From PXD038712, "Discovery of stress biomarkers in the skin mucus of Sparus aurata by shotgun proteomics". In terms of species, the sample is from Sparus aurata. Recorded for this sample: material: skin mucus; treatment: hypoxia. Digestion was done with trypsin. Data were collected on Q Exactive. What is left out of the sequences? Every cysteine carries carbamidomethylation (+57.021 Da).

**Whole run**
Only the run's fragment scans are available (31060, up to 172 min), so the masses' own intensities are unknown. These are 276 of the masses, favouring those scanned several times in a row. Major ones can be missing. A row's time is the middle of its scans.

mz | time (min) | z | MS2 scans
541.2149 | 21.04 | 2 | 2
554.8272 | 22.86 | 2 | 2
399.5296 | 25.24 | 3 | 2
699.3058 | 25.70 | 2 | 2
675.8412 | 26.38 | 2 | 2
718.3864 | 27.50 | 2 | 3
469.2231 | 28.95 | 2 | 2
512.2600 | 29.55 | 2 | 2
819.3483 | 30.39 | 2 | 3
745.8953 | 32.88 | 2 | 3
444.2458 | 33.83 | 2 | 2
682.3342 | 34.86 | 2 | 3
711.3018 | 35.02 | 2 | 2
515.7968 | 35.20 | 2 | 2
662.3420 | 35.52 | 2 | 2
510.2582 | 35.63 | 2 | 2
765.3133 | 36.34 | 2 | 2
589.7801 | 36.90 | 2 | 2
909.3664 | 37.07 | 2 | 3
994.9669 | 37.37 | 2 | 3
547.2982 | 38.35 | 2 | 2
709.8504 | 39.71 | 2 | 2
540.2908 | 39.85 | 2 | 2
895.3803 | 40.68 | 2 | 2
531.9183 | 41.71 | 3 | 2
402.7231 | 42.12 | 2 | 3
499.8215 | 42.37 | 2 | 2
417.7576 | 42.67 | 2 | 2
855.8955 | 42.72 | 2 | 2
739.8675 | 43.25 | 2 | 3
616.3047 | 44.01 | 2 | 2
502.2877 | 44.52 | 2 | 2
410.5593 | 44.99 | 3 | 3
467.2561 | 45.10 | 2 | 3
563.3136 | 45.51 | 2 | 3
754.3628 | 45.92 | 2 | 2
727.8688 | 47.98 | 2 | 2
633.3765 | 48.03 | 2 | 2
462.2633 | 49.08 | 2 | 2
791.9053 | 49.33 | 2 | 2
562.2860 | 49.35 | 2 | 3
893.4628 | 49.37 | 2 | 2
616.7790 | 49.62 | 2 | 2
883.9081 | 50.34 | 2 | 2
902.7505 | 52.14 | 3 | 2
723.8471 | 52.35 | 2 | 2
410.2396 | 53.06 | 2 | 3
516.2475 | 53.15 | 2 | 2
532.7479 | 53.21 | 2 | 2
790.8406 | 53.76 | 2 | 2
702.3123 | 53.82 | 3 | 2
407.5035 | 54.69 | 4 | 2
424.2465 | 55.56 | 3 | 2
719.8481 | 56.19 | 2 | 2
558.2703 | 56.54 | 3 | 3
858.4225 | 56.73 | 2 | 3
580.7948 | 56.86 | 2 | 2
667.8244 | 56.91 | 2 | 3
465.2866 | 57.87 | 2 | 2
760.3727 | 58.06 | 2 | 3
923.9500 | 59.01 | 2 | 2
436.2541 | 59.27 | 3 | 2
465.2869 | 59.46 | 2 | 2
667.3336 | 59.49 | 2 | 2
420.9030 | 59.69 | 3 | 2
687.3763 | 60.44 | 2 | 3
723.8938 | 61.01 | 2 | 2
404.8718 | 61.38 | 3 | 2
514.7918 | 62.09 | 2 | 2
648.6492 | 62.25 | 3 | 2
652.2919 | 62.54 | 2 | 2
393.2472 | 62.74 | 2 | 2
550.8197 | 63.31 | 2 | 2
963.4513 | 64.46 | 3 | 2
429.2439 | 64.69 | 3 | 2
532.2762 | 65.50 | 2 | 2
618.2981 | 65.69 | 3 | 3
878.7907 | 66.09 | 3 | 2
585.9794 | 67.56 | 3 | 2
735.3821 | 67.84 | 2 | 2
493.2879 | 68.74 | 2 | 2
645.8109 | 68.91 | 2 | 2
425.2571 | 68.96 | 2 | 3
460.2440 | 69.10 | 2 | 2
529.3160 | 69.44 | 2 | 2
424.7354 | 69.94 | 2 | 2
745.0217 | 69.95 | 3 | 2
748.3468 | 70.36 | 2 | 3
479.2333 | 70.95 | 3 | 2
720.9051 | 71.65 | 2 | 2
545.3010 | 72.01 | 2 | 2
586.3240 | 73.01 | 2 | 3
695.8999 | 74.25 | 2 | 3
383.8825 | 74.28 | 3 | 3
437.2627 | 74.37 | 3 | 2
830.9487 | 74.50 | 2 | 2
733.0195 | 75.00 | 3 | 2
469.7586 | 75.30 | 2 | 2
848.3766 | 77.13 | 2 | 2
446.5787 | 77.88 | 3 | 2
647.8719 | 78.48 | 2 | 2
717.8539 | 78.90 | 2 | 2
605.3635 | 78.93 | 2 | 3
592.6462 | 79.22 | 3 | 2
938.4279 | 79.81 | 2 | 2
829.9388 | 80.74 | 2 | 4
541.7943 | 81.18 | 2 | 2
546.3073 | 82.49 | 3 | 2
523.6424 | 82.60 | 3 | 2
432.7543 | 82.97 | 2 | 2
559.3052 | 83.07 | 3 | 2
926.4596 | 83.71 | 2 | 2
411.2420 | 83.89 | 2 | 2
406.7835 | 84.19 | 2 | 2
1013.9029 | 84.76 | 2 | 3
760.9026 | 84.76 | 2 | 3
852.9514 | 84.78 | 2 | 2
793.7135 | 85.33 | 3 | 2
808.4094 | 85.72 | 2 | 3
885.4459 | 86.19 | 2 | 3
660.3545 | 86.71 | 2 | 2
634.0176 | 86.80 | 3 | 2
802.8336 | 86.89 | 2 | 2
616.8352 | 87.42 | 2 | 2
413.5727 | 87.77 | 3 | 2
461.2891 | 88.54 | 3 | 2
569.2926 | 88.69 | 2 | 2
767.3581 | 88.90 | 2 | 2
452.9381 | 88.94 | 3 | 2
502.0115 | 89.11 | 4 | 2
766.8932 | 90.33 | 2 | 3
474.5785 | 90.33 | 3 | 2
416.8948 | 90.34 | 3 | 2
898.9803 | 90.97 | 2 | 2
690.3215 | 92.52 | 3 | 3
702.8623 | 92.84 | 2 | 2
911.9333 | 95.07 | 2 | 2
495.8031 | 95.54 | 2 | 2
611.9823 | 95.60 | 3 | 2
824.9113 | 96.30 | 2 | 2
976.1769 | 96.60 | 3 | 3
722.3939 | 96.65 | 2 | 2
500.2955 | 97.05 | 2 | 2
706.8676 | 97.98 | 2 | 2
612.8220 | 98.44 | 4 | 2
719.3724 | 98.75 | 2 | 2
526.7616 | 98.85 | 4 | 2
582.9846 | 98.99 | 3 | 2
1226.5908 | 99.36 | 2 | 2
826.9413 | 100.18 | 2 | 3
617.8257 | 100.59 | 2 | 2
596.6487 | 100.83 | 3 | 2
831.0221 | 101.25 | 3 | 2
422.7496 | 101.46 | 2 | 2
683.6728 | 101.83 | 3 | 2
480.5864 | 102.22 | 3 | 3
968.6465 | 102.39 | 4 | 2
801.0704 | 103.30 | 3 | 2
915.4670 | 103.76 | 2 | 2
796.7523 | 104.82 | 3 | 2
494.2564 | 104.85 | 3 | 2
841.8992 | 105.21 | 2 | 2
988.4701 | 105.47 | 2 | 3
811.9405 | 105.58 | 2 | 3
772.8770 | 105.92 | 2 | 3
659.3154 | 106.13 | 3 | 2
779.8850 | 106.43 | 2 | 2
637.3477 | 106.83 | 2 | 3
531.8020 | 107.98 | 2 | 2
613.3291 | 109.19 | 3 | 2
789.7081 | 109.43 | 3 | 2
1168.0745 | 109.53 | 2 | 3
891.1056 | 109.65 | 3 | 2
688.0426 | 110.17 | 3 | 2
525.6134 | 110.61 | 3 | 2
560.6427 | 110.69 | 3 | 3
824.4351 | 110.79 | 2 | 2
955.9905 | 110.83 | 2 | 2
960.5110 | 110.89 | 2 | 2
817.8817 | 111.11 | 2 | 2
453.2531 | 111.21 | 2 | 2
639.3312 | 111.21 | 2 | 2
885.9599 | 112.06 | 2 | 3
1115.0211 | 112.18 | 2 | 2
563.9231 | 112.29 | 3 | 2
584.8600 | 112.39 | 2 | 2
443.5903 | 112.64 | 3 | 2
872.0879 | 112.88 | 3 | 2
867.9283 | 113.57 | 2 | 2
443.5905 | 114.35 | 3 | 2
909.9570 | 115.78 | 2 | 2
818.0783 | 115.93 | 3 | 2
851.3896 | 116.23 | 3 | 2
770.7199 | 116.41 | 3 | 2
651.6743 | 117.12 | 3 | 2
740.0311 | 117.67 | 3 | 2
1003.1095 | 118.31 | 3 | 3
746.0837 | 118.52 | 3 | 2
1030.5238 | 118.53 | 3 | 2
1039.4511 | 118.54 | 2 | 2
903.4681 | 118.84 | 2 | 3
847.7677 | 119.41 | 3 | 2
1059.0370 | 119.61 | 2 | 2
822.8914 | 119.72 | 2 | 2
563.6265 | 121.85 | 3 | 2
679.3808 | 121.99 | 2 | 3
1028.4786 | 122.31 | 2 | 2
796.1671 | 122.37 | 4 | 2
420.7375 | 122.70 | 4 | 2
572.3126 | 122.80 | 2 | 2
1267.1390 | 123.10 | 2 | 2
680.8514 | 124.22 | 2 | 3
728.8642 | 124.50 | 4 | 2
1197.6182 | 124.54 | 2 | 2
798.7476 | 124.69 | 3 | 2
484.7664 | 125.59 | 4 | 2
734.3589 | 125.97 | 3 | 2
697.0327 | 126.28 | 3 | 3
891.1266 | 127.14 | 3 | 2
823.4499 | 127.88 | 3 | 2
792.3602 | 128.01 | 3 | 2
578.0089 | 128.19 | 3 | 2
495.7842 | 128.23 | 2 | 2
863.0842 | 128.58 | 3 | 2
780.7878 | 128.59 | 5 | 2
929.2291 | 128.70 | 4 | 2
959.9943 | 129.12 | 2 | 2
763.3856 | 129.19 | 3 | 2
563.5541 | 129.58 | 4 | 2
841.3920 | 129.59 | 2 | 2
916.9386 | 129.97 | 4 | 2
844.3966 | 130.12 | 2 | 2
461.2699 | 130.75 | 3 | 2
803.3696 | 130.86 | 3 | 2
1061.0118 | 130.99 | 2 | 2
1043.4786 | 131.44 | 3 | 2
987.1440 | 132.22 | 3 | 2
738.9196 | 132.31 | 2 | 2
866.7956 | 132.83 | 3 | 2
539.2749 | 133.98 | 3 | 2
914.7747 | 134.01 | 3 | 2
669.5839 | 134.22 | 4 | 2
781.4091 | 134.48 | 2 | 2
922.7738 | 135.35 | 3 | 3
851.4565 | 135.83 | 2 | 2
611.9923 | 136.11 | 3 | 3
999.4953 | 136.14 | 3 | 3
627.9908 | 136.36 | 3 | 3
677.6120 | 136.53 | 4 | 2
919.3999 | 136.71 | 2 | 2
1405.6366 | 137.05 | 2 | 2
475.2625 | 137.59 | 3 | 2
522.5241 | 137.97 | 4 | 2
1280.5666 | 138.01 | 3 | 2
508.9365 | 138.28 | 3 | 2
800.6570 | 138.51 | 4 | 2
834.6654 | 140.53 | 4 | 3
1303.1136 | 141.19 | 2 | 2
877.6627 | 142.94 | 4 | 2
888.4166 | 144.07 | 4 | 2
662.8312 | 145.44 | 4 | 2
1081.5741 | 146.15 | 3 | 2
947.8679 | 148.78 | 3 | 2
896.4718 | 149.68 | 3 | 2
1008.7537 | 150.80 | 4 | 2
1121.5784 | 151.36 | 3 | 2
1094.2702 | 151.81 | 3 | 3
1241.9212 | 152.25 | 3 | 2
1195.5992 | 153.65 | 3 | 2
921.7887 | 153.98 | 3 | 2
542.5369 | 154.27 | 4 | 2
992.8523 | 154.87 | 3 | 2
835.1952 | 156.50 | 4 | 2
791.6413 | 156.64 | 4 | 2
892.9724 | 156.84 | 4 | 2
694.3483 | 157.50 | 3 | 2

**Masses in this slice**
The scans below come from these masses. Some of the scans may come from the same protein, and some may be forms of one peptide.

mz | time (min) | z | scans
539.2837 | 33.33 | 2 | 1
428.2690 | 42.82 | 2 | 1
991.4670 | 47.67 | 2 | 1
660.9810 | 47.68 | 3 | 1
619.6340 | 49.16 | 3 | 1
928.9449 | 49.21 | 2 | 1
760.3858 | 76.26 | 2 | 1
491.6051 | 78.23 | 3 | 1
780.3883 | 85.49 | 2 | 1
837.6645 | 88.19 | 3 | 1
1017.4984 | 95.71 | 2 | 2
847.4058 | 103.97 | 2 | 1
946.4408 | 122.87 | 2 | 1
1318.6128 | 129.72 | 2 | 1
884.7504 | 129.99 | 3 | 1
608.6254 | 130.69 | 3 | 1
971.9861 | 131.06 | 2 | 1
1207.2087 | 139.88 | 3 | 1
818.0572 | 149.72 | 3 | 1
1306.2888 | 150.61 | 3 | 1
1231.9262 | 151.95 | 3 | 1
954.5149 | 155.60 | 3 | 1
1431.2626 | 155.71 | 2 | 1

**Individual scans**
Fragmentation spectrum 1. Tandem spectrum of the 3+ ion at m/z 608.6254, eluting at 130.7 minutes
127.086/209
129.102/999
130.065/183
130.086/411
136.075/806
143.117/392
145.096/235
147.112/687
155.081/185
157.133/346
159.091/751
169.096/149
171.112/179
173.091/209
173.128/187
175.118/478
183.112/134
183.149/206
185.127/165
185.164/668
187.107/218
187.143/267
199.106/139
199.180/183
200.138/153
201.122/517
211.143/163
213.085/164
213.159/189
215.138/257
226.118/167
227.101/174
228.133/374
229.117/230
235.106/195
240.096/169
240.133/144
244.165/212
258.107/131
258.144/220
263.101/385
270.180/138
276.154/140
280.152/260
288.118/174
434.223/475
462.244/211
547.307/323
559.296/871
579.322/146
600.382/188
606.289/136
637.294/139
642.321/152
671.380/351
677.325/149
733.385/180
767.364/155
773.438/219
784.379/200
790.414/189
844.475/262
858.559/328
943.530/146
Call: FDVQFPENNWISAEK
Posterior probability: 0.99
Fragment annotation: 129.102 is y1-H2O | 159.091 is immonium W | 147.112 is y1 | 434.223 is y4 | 130.086 is y1-NH3 | 263.101 is b2 | 547.307 is y5 | 258.144 is y2-H2O | 235.106 is a2 | 733.385 is y6 | 288.118 is internal SAE | 276.154 is y2 | 637.294 is b5

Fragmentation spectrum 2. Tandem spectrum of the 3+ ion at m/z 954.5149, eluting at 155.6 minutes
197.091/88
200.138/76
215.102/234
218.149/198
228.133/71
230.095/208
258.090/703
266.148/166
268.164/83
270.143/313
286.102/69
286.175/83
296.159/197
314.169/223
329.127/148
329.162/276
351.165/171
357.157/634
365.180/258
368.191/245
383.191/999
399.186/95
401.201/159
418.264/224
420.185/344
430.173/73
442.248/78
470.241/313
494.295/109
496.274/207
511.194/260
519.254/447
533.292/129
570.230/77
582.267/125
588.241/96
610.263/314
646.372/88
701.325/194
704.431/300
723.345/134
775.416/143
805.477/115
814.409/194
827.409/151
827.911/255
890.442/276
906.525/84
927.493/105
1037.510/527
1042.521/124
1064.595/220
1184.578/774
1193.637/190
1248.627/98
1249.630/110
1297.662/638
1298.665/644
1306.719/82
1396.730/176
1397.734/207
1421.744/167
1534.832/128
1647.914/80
Call: [Acetyl]-ATVSIPACTSALLLDIEGTTTPITFVK
Posterior probability: 0.99
Fragment annotation: 383.191 is b4-H2O | 704.431 is y6 | 215.102 is b2 | 314.169 is b3 | 1064.595 is y10 | 496.274 is b5-H2O | 296.159 is b3-H2O | 1193.637 is y11 | 1421.744 is y13 | 401.201 is b4 | 329.127 is internal PAC | 1534.832 is y14 | 805.477 is y7 | 494.295 is y4 | 588.241 is internal PACTSA | 197.091 is b2-H2O | 906.525 is y8 | 286.175 is a3 | 1306.719 is y12 | 1647.914 is y15 | 430.173 is internal PACT

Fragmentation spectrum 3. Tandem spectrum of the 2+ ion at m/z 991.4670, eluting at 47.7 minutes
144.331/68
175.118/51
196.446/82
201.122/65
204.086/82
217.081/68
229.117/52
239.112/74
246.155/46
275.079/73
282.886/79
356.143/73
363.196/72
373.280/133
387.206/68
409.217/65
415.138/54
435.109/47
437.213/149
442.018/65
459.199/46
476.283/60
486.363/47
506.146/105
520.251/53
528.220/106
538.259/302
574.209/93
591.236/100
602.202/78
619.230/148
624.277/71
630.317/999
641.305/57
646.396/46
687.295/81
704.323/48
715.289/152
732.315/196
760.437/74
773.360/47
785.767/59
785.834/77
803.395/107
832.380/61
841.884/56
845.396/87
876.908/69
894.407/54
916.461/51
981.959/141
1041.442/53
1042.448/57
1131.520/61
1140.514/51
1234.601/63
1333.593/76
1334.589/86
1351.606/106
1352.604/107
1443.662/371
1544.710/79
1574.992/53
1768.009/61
Call: DLAHTPSQSEGLDPGTEAR with an M+1 precursor
Posterior probability: 0.90
Fragment annotation: 630.317 is y6 | 1443.662 is y14 | 538.259 is b5 | 437.213 is b4 | 981.959 is precursor-H2O++ | 1352.604 is b13 M+1 | 1351.606 is b13 | 1334.589 is b13-NH3 | 1544.710 is y15 | 1333.593 is b13-H2O | 239.112 is internal HT | 876.908 is y17++ | 217.081 is internal SE | 201.122 is a2 | 409.217 is a4 | 1131.520 is y11 | 520.251 is b5-H2O | 229.117 is b2 | 175.118 is y1 | 246.155 is y2

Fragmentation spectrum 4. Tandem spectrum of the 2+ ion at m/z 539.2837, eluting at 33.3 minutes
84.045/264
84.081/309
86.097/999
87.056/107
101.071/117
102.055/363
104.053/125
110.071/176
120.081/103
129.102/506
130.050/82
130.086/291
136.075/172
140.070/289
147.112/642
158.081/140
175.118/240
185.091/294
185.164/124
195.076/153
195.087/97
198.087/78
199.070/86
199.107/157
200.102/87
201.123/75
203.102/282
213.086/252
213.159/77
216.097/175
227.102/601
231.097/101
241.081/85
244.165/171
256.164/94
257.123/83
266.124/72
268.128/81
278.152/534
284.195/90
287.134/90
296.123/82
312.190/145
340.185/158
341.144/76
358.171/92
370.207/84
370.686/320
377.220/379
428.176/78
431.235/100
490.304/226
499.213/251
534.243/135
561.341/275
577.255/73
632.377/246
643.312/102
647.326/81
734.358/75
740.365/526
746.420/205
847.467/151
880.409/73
Call: ETTNAAIVMK
Posterior probability: 0.99
Fragment annotation: 86.097 is immonium L/I | 147.112 is y1 | 278.152 is y2 | 129.102 is y1-H2O | 377.220 is y3 | 102.055 is a1 | 84.081 is immonium K-NH3 | 130.086 is y1-NH3 | 203.102 is a2 | 561.341 is y5 | 84.045 is immonium E-H2O | 213.086 is b2-H2O | 499.213 is b5-H2O | 632.377 is y6 | 490.304 is y4 | 746.420 is y7 | 216.097 is internal TN | 847.467 is y8 | 104.053 is immonium M | 185.164 is internal IV-CO | 87.056 is immonium N | 231.097 is b2 | 256.164 is internal AAI | 358.171 is internal TNAA | 284.195 is internal AIV | 287.134 is internal TNA | 370.207 is internal NAAI | 257.123 is internal NAA | 198.087 is internal TN-H2O | 428.176 is b4-H2O | 213.159 is internal IV

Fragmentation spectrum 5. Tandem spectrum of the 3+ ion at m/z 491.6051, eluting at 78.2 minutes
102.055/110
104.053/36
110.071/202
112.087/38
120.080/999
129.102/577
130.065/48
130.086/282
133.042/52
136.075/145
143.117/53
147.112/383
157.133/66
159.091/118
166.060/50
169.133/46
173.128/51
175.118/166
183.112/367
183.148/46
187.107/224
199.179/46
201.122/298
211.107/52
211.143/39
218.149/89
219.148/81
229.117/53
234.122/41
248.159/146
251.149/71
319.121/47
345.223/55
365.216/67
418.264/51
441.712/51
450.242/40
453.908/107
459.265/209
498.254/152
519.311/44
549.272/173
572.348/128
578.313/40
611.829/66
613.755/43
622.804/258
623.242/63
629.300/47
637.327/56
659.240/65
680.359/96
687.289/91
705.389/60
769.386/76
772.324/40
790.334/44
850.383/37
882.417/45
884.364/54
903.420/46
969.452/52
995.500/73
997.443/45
Call: LHRPFQSEIFAK
Posterior probability: 0.99
Fragment annotation: 120.080 is immonium F | 129.102 is y1-H2O | 147.112 is y1 | 183.112 is y3++ | 201.122 is y2-NH3 | 130.086 is y1-NH3 | 110.071 is immonium H | 498.254 is b8++ | 102.055 is immonium E | 453.908 is y11+++ | 680.359 is y11++ | 218.149 is y2 | 995.500 is b8 | 251.149 is b2 | 365.216 is y3 | 611.829 is y10++ | 112.087 is immonium R-NH3

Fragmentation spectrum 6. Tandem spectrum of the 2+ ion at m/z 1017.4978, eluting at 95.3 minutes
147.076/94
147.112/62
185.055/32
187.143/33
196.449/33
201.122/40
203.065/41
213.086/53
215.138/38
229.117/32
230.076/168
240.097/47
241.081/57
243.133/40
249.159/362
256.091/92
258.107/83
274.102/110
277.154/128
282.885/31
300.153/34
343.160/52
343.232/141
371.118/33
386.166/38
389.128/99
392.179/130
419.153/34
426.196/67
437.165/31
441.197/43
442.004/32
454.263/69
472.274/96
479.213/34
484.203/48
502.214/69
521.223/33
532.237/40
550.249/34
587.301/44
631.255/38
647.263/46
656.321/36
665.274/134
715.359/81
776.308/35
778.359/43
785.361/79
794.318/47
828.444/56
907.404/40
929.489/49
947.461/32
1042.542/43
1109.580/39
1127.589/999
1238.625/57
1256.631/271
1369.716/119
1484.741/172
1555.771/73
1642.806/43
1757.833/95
Call: YIDSADLEPTTLQDEPVK
Posterior probability: 0.99
Fragment annotation: 1127.589 is y10 | 249.159 is a2 | 1256.631 is y11 | 1484.741 is y13 | 343.232 is y3 | 665.274 is b6 | 392.179 is b3 | 277.154 is b2 | 1369.716 is y12 | 274.102 is internal DSA | 389.128 is internal DSAD | 472.274 is y4 | 1757.833 is y16 | 256.091 is internal DSA-H2O | 715.359 is y6 | 1555.771 is y14 | 454.263 is y4-H2O | 147.112 is y1 | 1238.625 is y11-H2O | 828.444 is y7 | 929.489 is y8 | 647.263 is b6-H2O | 587.301 is y5 | 778.359 is b7 | 1642.806 is y15 | 441.197 is internal DEPV | 203.065 is internal DS | 532.237 is b5-H2O | 201.122 is internal ID-CO | 243.133 is internal LE | 907.404 is b8 | 1109.580 is y10-H2O | 215.138 is internal TL | 656.321 is internal PTTLQD | 300.153 is internal ADL | 479.213 is b4 | 550.249 is b5 | 187.143 is internal TL-CO | 185.055 is internal DS-H2O | 229.117 is internal ID

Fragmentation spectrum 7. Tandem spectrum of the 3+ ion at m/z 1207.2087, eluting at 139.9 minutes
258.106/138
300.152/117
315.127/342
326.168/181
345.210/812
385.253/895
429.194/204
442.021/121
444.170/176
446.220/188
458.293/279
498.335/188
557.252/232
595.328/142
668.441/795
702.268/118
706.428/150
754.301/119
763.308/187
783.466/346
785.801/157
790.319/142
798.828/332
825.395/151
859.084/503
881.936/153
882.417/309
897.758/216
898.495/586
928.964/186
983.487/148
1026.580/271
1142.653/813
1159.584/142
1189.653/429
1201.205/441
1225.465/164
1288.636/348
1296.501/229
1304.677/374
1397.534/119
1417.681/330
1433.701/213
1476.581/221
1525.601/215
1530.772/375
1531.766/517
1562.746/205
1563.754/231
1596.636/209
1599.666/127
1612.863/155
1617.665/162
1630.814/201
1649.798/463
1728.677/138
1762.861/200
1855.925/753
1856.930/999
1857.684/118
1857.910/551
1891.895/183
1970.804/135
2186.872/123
Call: SMGFDDAERSEATQAMELSEEDYKDDGLIPLR with an M+1 precursor
Posterior probability: 0.85
Fragment annotation: 385.253 is y3 | 668.441 is y6 | 898.495 is y8 | 1649.798 is y14 | 1201.205 is precursor-NH3+++ | 1189.653 is y10 | 1304.677 is y11 | 783.466 is y7 | 798.828 is b15++ | 1026.580 is y9 | 1563.754 is y13 M+1 | 1296.501 is b12 | 1525.601 is b14 | 1433.701 is y12 | 1596.636 is b15 | 1562.746 is y13 | 1762.861 is y15 | 498.335 is y4 | 763.308 is b14++ | 1891.895 is y16 | 1225.465 is b11 | 1617.665 is b29++ | 881.936 is y15++ | 825.395 is y14++ | 595.328 is y10++ | 790.319 is b15-NH3++ | 1397.534 is b13 | 754.301 is b14-H2O++

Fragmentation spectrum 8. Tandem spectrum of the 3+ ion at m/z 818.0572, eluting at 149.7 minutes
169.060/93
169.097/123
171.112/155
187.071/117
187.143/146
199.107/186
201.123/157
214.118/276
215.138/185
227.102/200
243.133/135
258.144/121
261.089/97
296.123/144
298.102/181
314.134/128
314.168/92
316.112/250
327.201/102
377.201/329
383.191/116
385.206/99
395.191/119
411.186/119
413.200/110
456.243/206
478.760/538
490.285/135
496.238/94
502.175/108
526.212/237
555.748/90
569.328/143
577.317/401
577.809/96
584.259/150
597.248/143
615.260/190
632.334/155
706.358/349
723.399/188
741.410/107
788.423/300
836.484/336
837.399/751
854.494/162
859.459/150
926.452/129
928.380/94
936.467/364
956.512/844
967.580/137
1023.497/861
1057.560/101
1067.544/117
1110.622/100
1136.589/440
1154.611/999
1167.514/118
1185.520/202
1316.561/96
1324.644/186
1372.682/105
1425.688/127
Call: EGEIDAPESVTGMLSVMESLTEK
Posterior probability: 0.99
Fragment annotation: 1023.497 is y9 | 837.399 is y7 | 1136.589 is y10 | 577.317 is y5 | 936.467 is y8 | 706.358 is y6 | 377.201 is y3 | 316.112 is b3 | 526.212 is b5-H2O | 1185.520 is b12 | 227.102 is internal PE | 615.260 is b6 | 199.107 is internal PE-CO | 1324.644 is y12 | 215.138 is internal LT | 298.102 is b3-H2O | 201.123 is internal VT | 187.143 is internal LT-CO | 296.123 is internal PES-H2O | 597.248 is b6-H2O | 243.133 is internal EI | 490.285 is y4 | 314.134 is internal PES | 1425.688 is y13 | 169.097 is internal AP | 258.144 is y2-H2O | 411.186 is b4-H2O | 1167.514 is b12-H2O | 187.071 is b2 | 413.200 is internal PESV | 261.089 is internal ME | 1316.561 is b13 | 928.380 is b9 | 169.060 is b2-H2O

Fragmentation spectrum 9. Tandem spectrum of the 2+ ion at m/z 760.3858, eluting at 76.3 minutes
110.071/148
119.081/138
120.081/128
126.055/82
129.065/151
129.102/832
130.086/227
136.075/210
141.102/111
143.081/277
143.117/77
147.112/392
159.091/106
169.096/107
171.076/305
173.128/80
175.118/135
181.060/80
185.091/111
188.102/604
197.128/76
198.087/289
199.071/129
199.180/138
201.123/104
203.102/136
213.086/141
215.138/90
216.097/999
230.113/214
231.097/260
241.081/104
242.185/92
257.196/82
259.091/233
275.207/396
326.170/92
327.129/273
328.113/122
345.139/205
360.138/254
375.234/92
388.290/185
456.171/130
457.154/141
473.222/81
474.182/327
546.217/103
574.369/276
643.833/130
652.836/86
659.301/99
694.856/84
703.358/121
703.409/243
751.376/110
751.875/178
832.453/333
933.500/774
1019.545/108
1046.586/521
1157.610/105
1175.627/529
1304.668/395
Call: NTEELTEEWLKK
Posterior probability: 0.99
Fragment annotation: 216.097 is b2 | 129.102 is y1-H2O | 933.500 is y7 | 188.102 is a2 | 1175.627 is y9 | 1046.586 is y8 | 275.207 is y2 | 1304.668 is y10 | 147.112 is y1 | 832.453 is y6 | 474.182 is b4 | 198.087 is b2-H2O | 574.369 is y4 | 327.129 is b3-H2O | 231.097 is internal TE | 360.138 is internal TEE | 703.409 is y5 | 259.091 is internal EE | 130.086 is y1-NH3 | 345.139 is b3 | 388.290 is y3 | 751.875 is precursor-NH3++ | 457.154 is b4-NH3 | 213.086 is internal TE-H2O | 203.102 is internal TE-CO | 643.833 is y10-H2O++ | 456.171 is b4-H2O | 199.071 is b2-NH3 | 328.113 is b3-NH3 | 703.358 is y11++ | 751.376 is precursor-H2O++ | 159.091 is immonium W | 1157.610 is y9-H2O | 241.081 is internal EE-H2O | 546.217 is internal TEEW | 242.185 is internal LK | 215.138 is internal LT | 652.836 is y10++ | 257.196 is y2-H2O | 473.222 is internal TEEL | 197.128 is internal LT-H2O

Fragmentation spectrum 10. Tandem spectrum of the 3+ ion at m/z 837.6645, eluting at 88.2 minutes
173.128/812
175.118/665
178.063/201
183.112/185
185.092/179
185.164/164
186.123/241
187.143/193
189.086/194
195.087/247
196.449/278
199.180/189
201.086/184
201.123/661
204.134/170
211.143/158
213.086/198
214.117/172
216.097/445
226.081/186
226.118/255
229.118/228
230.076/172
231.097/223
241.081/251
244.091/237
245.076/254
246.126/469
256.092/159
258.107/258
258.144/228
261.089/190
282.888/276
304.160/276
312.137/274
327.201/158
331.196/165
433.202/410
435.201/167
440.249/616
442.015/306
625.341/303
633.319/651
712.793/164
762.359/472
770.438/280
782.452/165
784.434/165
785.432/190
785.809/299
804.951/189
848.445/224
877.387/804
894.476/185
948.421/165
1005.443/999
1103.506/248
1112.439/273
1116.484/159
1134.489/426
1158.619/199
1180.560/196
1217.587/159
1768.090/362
Call: SLLDDDDDEDDEEGADESLEER
Posterior probability: 0.90
Fragment annotation: 1005.443 is y9 | 173.128 is a2 | 877.387 is y7 | 175.118 is y1 | 201.123 is b2 | 633.319 is y5 | 762.359 is y6 | 1134.489 is y10 | 433.202 is y3 | 304.160 is y2 | 258.107 is internal EGA | 244.091 is internal GAD | 183.112 is b2-H2O | 948.421 is y8 | 1116.484 is y10-H2O

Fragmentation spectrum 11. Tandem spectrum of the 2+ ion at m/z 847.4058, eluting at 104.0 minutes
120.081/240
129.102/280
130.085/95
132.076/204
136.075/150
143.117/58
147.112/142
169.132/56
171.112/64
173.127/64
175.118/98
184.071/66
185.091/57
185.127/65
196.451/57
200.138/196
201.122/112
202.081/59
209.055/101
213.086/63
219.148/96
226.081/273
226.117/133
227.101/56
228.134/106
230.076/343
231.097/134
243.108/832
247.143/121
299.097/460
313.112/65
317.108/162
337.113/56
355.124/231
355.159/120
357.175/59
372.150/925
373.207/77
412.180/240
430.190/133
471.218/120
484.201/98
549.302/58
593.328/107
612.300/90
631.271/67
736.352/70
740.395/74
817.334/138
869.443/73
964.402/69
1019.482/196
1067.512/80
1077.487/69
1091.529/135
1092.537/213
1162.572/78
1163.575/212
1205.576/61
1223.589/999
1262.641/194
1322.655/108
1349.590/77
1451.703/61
Call: NQEVPQEEFGEFIK
Posterior probability: 0.99
Fragment annotation: 1223.589 is y10 | 372.150 is b3 | 243.108 is b2 | 129.102 is y1-H2O | 226.081 is b2-NH3 | 120.081 is immonium F | 355.124 is b3-NH3 | 147.112 is y1 | 226.117 is internal PQ | 471.218 is b4 | 355.159 is internal PQE | 1322.655 is y11 | 593.328 is y5 | 484.201 is internal PQEE | 130.085 is y1-NH3 | 612.300 is y10++ | 740.395 is y6 | 869.443 is y7 | 631.271 is internal PQEEF | 1451.703 is y12 | 1205.576 is y10-H2O | 357.175 is internal QEV
Another precursor seems to contribute: NDSIVAGGGAIEMELSK (2+), giving 230.076 is b2 | 317.108 is b3 | 430.190 is b4 | 736.352 is y6 | 1091.529 is y11 | 1162.572 is y12

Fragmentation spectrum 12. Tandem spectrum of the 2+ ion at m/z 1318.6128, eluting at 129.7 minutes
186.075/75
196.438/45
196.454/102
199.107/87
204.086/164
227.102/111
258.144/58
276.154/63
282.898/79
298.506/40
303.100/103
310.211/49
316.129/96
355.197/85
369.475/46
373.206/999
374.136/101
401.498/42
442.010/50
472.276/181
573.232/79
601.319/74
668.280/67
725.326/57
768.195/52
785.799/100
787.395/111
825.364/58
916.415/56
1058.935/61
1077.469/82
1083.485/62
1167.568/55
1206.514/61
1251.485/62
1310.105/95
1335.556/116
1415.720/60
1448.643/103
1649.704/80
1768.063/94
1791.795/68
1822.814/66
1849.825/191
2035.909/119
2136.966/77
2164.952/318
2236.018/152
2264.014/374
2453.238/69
Call: [Acetyl]-MEAQANFSREEINSTVWEVPEK
Posterior probability: 0.99
Fragment annotation: 373.206 is y3 | 2264.014 is b19 | 2164.952 is b18 | 1849.825 is b16 | 472.276 is y4 | 2236.018 is a19 | 2035.909 is b17 | 1335.556 is b11 | 227.102 is internal PE | 787.395 is y6 | 303.100 is b2 | 1448.643 is b12 | 374.136 is b3 | 316.129 is internal WE | 1310.105 is precursor-NH3++ | 199.107 is internal PE-CO | 355.197 is y3-H2O | 1077.469 is b9 | 1649.704 is b14 | 573.232 is b5 | 2136.966 is a18 | 601.319 is y5 | 668.280 is b11++ | 276.154 is y2 | 1206.514 is b10 | 825.364 is b14++ | 258.144 is y2-H2O | 916.415 is b16-H2O++ | 1167.568 is y20++

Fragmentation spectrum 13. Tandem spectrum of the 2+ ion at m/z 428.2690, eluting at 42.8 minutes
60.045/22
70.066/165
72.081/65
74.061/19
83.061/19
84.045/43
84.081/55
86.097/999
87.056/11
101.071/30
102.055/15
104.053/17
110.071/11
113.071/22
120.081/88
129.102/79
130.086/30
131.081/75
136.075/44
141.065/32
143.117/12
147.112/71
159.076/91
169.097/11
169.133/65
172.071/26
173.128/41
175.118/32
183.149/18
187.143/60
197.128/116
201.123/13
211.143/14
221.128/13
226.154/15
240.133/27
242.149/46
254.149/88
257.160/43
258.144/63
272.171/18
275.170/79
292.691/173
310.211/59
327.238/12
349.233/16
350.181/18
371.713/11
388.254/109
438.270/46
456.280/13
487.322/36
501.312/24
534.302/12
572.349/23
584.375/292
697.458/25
Call: ASLPRRR
Posterior probability: 0.90
Fragment annotation: 86.097 is immonium L/I | 584.375 is y4 | 292.691 is y4++ | 70.066 is immonium P | 159.076 is b2 | 254.149 is b3-H2O | 131.081 is a2 | 173.128 is internal SL-CO | 487.322 is y3 | 175.118 is y1 | 141.065 is b2-H2O | 697.458 is y5 | 60.045 is immonium S | 183.149 is internal LP-CO | 349.233 is y5++ | 211.143 is internal LP | 201.123 is internal SL

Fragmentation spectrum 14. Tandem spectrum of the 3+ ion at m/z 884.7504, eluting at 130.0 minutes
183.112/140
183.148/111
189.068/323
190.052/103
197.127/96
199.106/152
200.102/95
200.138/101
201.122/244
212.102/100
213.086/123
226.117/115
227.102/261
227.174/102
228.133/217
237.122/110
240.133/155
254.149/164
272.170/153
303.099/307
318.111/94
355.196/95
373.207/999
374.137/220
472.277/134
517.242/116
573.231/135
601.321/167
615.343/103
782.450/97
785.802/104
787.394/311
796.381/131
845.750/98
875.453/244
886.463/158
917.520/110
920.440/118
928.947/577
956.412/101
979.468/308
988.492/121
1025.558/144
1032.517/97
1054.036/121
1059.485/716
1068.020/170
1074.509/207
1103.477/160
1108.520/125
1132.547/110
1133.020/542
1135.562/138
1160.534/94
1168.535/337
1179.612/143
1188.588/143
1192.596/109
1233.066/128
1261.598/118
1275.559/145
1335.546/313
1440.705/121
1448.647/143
Against scan 12, this peptide measures about 16.02 Da heavier. Recurring here: that scan's y3, y4, y5 and y6.
Call: [Acetyl]-M[Oxidation]EAQANFSREEINSTVWEVPEK
Posterior probability: 0.90
Fragment annotation: 373.207 is y3 | 787.394 is y6 | 1068.020 is y18++ | 601.321 is y5 | 886.463 is y7 | 1188.588 is y10 | 472.277 is y4 | 190.052 is b1 | 355.196 is y3-H2O

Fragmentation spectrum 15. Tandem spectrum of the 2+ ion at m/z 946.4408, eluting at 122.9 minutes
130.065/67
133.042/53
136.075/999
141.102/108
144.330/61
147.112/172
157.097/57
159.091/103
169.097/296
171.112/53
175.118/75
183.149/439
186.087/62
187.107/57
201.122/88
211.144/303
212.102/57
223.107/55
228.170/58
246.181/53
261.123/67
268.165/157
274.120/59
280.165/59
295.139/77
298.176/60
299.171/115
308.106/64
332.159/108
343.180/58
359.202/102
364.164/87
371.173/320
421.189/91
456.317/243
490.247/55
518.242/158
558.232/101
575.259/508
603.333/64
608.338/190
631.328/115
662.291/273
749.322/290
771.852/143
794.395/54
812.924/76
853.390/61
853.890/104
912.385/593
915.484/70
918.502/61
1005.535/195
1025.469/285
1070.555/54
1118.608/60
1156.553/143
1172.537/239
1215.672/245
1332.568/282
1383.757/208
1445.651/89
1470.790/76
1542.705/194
Call: VSYPLCFIYSSPNGCK
Posterior probability: 0.99
Fragment annotation: 136.075 is immonium Y | 912.385 is y8 | 575.259 is y5 | 183.149 is internal PL-CO | 371.173 is internal PLC | 211.144 is internal PL | 169.097 is b2-H2O | 749.322 is y7 | 1025.469 is y9 | 1332.568 is y11 | 662.291 is y6 | 1172.537 is y10 | 1542.705 is y13 | 147.112 is y1 | 518.242 is internal PLCF | 771.852 is y13++ | 631.328 is internal PLCFI | 332.159 is b3-H2O | 853.890 is y14++ M+1 | 558.232 is y5-NH3 | 421.189 is internal LCF | 1445.651 is y12 | 364.164 is y3 | 261.123 is internal YP | 308.106 is internal CF | 853.390 is y14++ | 274.120 is internal LC | 212.102 is internal PN | 187.107 is b2 | 133.042 is immonium C(cam)
Another precursor seems to contribute: LGQLGQGSQTDAVLSPAPISYNGQPLVK (3+), giving 171.112 is b2 | 246.181 is y2 | 299.171 is b3 | 456.317 is y4 | 918.502 is y8 | 1005.535 is y9 | 1156.553 is b12 | 1215.672 is y11 | 1383.757 is y13 | 1470.790 is y14

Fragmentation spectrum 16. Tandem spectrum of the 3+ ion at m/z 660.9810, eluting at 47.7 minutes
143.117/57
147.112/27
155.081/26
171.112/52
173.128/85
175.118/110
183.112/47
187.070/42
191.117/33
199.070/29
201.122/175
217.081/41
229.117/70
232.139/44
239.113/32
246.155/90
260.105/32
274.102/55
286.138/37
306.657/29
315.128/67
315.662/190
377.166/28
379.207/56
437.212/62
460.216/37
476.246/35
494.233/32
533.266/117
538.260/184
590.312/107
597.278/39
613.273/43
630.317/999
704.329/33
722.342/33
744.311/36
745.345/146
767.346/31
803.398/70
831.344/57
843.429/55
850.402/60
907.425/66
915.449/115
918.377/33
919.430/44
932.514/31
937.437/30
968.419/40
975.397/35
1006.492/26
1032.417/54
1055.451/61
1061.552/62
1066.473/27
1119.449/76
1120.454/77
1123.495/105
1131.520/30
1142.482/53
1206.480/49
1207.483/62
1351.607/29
Call: DLAHTPSQSEGLDPGTEAR
Posterior probability: 0.99
Fragment annotation: 630.317 is y6 | 315.662 is y6++ | 538.260 is b5 | 201.122 is a2 | 745.345 is y7 | 533.266 is y5 | 915.449 is y9 | 175.118 is y1 | 1123.495 is b11 | 246.155 is y2 | 229.117 is b2 | 437.212 is b4 | 850.402 is b8 | 143.117 is internal GL-CO | 274.102 is internal SEG | 171.112 is internal GL | 919.430 is b9-H2O | 187.070 is internal EG | 217.081 is internal SE | 460.216 is b9-H2O++ | 286.138 is internal TPS | 476.246 is y4 | 722.342 is b7 | 704.329 is b7-H2O | 239.113 is internal HT | 1131.520 is y11 | 937.437 is b9 | 306.657 is y6-H2O++ | 1351.607 is b13 | 199.070 is internal SE-H2O | 1066.473 is b10 | 155.081 is internal PG
Another precursor seems to contribute: ISSGGSSMSM[Oxidation]FGR (2+), giving 232.139 is y2 | 379.207 is y3 | 613.273 is y5 | 744.311 is y6 | 831.344 is y7 | 918.377 is y8 | 975.397 is y9 | 1032.417 is y10 | 1119.449 is y11 | 1206.480 is y12

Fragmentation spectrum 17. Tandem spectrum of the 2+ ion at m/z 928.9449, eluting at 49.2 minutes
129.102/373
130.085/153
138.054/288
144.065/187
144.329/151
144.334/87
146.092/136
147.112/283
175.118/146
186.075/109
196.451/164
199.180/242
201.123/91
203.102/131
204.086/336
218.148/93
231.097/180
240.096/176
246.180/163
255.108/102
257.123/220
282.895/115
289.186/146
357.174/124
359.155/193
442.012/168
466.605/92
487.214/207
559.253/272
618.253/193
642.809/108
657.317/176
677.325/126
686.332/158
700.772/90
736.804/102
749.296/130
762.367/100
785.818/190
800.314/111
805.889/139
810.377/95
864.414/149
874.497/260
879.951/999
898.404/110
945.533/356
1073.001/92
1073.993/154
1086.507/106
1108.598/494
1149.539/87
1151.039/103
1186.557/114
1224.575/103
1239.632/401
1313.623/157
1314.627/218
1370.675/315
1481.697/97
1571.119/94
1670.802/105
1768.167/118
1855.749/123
Call: TEQQMMYAGSKNELVK
Posterior probability: 0.99
Fragment annotation: 1108.598 is y10 | 1239.632 is y11 | 129.102 is y1-H2O | 945.533 is y9 | 1370.675 is y12 | 147.112 is y1 | 874.497 is y8 | 487.214 is b4 | 359.155 is b3 | 618.253 is b5 | 231.097 is b2 | 246.180 is y2 | 130.085 is y1-NH3 | 203.102 is a2 | 749.296 is b6 | 677.325 is y12-NH3++ | 357.174 is internal NEL | 1481.697 is y13-NH3

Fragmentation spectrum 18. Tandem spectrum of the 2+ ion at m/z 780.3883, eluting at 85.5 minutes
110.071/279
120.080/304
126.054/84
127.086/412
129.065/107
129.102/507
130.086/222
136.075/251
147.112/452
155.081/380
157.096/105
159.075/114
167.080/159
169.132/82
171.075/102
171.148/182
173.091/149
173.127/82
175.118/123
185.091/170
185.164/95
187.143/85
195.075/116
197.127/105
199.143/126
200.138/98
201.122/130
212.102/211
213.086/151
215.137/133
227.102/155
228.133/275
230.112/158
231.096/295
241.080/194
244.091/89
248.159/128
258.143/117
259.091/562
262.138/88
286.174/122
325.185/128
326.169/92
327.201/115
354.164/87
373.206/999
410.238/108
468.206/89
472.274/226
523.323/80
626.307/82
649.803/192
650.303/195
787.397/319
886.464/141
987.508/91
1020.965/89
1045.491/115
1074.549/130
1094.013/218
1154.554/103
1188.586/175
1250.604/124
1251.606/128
Relative to scan 12, the neutral mass is about 1076.45 Da lighter. The peaks in common include scan 12's y3, y4 and y6.
Call: EEINSTVWEVPEK
Posterior probability: 0.90
Fragment annotation: 373.206 is y3 | 259.091 is b2 | 129.102 is y1-H2O | 147.112 is y1 | 787.397 is y6 | 231.096 is a2 | 472.274 is y4 | 130.086 is y1-NH3 | 241.080 is b2-H2O | 1188.586 is y10 | 886.464 is y7 | 1074.549 is y9 | 258.143 is y2-H2O | 326.169 is internal EVP | 987.508 is y8 | 468.206 is b4-H2O | 354.164 is b3-H2O

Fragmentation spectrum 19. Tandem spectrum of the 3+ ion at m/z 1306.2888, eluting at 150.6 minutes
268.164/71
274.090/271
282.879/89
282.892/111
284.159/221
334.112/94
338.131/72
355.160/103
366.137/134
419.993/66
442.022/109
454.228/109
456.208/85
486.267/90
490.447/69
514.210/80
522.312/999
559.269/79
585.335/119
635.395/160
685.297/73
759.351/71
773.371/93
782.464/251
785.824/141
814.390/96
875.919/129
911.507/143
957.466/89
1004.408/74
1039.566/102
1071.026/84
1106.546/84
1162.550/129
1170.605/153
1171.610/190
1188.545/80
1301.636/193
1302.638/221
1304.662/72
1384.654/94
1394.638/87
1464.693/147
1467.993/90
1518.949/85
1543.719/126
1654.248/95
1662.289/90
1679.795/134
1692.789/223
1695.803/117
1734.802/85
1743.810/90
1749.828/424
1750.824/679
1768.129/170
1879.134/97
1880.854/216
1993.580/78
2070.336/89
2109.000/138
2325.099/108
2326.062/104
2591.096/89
Call: STLQETTAEGMQTTLNTNLMGPM[Oxidation]YM[Oxidation]TQEFLPHLR
Posterior probability: 0.25
Could also be: STLQETTAEGMQTTLNTNLM[Oxidation]GPMYM[Oxidation]TQEFLPHLR (0.15); STLQETTAEGMQTTLNTNLM[Oxidation]GPM[Oxidation]YMTQEFLPHLR (0.15)
Fragment annotation, assuming the first: 522.312 is y4 | 782.464 is y6 | 284.159 is b3-H2O | 635.395 is y5 | 911.507 is y7 | 1679.795 is y29++ | 2325.099 is y19 | 1039.566 is y8 | 814.390 is b8-H2O | 1384.654 is y23++ | 1734.802 is y14-NH3 | 559.269 is b5

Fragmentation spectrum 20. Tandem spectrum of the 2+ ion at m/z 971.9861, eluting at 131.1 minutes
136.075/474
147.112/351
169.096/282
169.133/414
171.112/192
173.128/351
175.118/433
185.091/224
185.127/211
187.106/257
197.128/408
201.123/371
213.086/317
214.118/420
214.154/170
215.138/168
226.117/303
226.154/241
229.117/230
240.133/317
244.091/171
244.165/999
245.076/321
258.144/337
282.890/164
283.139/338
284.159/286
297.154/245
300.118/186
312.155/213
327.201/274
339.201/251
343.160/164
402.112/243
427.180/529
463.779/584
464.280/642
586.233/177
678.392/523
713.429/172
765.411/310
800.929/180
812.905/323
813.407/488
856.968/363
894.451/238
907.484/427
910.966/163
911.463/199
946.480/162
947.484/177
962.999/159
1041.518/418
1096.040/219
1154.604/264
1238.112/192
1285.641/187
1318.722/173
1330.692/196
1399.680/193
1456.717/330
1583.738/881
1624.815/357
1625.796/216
Call: no peptide assigned

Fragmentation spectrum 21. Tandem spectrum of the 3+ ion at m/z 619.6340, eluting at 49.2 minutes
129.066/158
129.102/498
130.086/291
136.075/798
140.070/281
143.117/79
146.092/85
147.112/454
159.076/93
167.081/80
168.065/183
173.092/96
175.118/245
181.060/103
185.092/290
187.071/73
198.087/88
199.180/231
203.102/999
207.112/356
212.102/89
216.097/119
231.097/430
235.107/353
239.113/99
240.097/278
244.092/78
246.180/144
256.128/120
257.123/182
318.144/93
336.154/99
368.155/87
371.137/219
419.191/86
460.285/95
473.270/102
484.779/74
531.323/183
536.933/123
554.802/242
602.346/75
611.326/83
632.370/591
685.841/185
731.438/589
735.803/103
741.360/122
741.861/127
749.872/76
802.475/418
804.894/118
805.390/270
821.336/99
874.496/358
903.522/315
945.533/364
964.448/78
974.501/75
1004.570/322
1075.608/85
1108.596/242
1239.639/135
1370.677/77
The same neutral mass as scan 17, in a different charge state and at about the same time. Shared peaks include scan 17's b2, y1, y2, y8, y9, y10, y11 and y12.
Call: TEQQMMYAGSKNELVK
Posterior probability: 0.99
Fragment annotation: 203.102 is a2 | 136.075 is immonium Y | 129.102 is y1-H2O | 147.112 is y1 | 231.097 is b2 | 945.533 is y9 | 874.496 is y8 | 130.086 is y1-NH3 | 805.390 is y14-NH3++ | 554.802 is y10++ | 1108.596 is y10 | 685.841 is y12++ | 257.123 is internal QQ | 129.066 is internal AG | 246.180 is y2 | 1239.639 is y11 | 741.861 is y13-NH3++ M+1 | 741.360 is y13-NH3++ | 216.097 is internal AGS | 804.894 is y14-H2O++ | 473.270 is y9++ | 198.087 is internal AGS-H2O | 244.092 is internal NE | 1370.677 is y12 | 749.872 is y13++ | 602.346 is y5
Another precursor seems to contribute: YATTAVTASVVR (2+), giving 175.118 is y1 | 235.107 is b2 | 336.154 is b3 | 460.285 is y4 | 531.323 is y5 | 632.370 is y6 | 731.438 is y7 | 802.475 is y8 | 903.522 is y9 | 1004.570 is y10 | 1075.608 is y11

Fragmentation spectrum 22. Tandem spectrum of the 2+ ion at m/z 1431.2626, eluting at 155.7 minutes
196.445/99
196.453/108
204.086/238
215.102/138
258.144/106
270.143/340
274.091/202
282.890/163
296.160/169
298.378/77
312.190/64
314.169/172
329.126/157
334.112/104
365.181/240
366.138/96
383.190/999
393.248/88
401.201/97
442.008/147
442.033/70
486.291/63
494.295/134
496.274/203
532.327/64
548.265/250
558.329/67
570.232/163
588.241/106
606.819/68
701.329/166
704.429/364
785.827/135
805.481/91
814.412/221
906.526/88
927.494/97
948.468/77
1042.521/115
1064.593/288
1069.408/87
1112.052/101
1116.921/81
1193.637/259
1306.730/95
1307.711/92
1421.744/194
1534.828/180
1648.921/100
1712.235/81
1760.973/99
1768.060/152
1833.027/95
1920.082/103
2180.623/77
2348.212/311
The same neutral mass as scan 2, in a different charge state and at about the same time. Recurring here: that scan's y6, y7, y8, y10, y11, y12, y13 and y14.
Call: [Acetyl]-ATVSIPACTSALLLDIEGTTTPITFVK
Posterior probability: 0.99
Fragment annotation: 383.190 is b4-H2O | 704.429 is y6 | 2348.212 is y22 | 1064.593 is y10 | 1193.637 is y11 | 496.274 is b5-H2O | 1421.744 is y13 | 1534.828 is y14 | 314.169 is b3 | 296.160 is b3-H2O | 329.126 is internal PAC | 215.102 is b2 | 494.295 is y4 | 588.241 is internal PACTSA | 401.201 is b4 | 1306.730 is y12 | 805.481 is y7 | 906.526 is y8 | 393.248 is y3 | 558.329 is internal PITFV | 312.190 is internal TPI

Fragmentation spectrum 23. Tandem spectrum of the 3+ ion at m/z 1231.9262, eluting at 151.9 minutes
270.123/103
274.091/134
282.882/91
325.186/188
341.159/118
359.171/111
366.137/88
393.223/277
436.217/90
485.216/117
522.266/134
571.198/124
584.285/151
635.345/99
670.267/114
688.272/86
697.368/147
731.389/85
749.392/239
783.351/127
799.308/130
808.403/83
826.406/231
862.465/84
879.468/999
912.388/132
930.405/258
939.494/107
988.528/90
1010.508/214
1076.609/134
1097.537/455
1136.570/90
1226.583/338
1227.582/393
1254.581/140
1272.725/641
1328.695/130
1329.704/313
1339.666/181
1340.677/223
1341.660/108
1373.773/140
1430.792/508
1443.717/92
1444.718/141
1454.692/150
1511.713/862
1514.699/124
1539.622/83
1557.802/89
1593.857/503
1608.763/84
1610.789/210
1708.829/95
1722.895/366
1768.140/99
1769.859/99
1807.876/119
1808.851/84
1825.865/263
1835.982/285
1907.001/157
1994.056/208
Call: ISVDDDGVEPQVCVIELGGTVGDIESMPFIEAFR
Posterior probability: 0.90
Fragment annotation: 879.468 is y7 | 1511.713 is y13 | 1097.537 is y9 | 1227.582 is y10 M+1 | 1226.583 is y10 | 393.223 is y3 | 1825.865 is y17 | 930.405 is b9 | 1340.677 is y11 M+1 | 1010.508 is y8 | 1610.789 is y14 | 325.186 is internal PQV | 1339.666 is y11 | 584.285 is internal PQVCV | 1454.692 is y12 | 697.368 is internal PQVCVI | 1254.581 is b12 | 522.266 is y4 | 912.388 is b9-H2O | 783.351 is b8-H2O | 485.216 is internal PQVC | 359.171 is internal VCV | 635.345 is y5 | 1608.763 is b15-H2O | 1808.851 is y17-NH3

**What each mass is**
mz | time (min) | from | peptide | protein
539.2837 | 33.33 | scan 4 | ETTNAAIVMK | gmfg
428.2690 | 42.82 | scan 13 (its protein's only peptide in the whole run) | ASLPRRR | VWFA domain-containing protein (A0A671X2H5) (rests on one peptide)
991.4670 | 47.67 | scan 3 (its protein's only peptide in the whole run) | DLAHTPSQSEGLDPGTEAR with an M+1 precursor | CCNK (rests on one peptide)
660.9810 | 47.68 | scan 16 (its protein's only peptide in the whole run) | DLAHTPSQSEGLDPGTEAR | CCNK (rests on one peptide)
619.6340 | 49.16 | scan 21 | TEQQMMYAGSKNELVK | gmfg
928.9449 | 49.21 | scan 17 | TEQQMMYAGSKNELVK | gmfg
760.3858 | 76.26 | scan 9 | NTEELTEEWLKK | gmfg
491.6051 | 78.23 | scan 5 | LHRPFQSEIFAK | mapk13
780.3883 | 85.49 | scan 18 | EEINSTVWEVPEK | mapk13
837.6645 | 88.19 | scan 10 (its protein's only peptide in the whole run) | SLLDDDDDEDDEEGADESLEER | WDR3 (rests on one peptide)
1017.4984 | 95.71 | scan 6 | YIDSADLEPTTLQDEPVK | CTPS1
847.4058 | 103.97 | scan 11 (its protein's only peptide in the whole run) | NQEVPQEEFGEFIK | FKBP10 (rests on one peptide)
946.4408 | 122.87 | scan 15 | VSYPLCFIYSSPNGCK | gmfg
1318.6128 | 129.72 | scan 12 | [Acetyl]-MEAQANFSREEINSTVWEVPEK | mapk13
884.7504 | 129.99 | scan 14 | [Acetyl]-M[Oxidation]EAQANFSREEINSTVWEVPEK | mapk13
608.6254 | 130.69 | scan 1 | FDVQFPENNWISAEK | DNAJA2
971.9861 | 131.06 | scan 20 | unlabelled | -
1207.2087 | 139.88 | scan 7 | SMGFDDAERSEATQAMELSEEDYKDDGLIPLR with an M+1 precursor | TXNL1
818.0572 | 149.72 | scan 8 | EGEIDAPESVTGMLSVMESLTEK | C-factor-like (A0A671YWK5)
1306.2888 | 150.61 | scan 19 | STLQETTAEGMQTTLNTNLMGPM[Oxidation]YM[Oxidation]TQEFLPHLR (only a guess) | C-factor-like (A0A671YWK5), if the peptide is right
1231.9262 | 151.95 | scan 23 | ISVDDDGVEPQVCVIELGGTVGDIESMPFIEAFR | CTPS1
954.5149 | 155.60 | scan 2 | [Acetyl]-ATVSIPACTSALLLDIEGTTTPITFVK | ENOPH1
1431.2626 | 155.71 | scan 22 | [Acetyl]-ATVSIPACTSALLLDIEGTTTPITFVK | ENOPH1

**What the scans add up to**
- Scans 4, 9, 15, 17 and 21: 4 peptides of Glia maturation factor (gmfg, A0A671UPP9). These scans cover residues 14-23, 68-99 and 111-122 of its 128 residues.
- Scans 5, 12, 14 and 18: 3 peptides of mitogen-activated protein kinase (mapk13, A0A671W2E9). These scans cover residues 1-22 and 54-65 of its 363 residues.
- Scans 6 and 23: 2 peptides of CTP synthase (CTPS1, A0A671WKC8). These scans cover residues 143-176 and 348-365 of its 601 residues.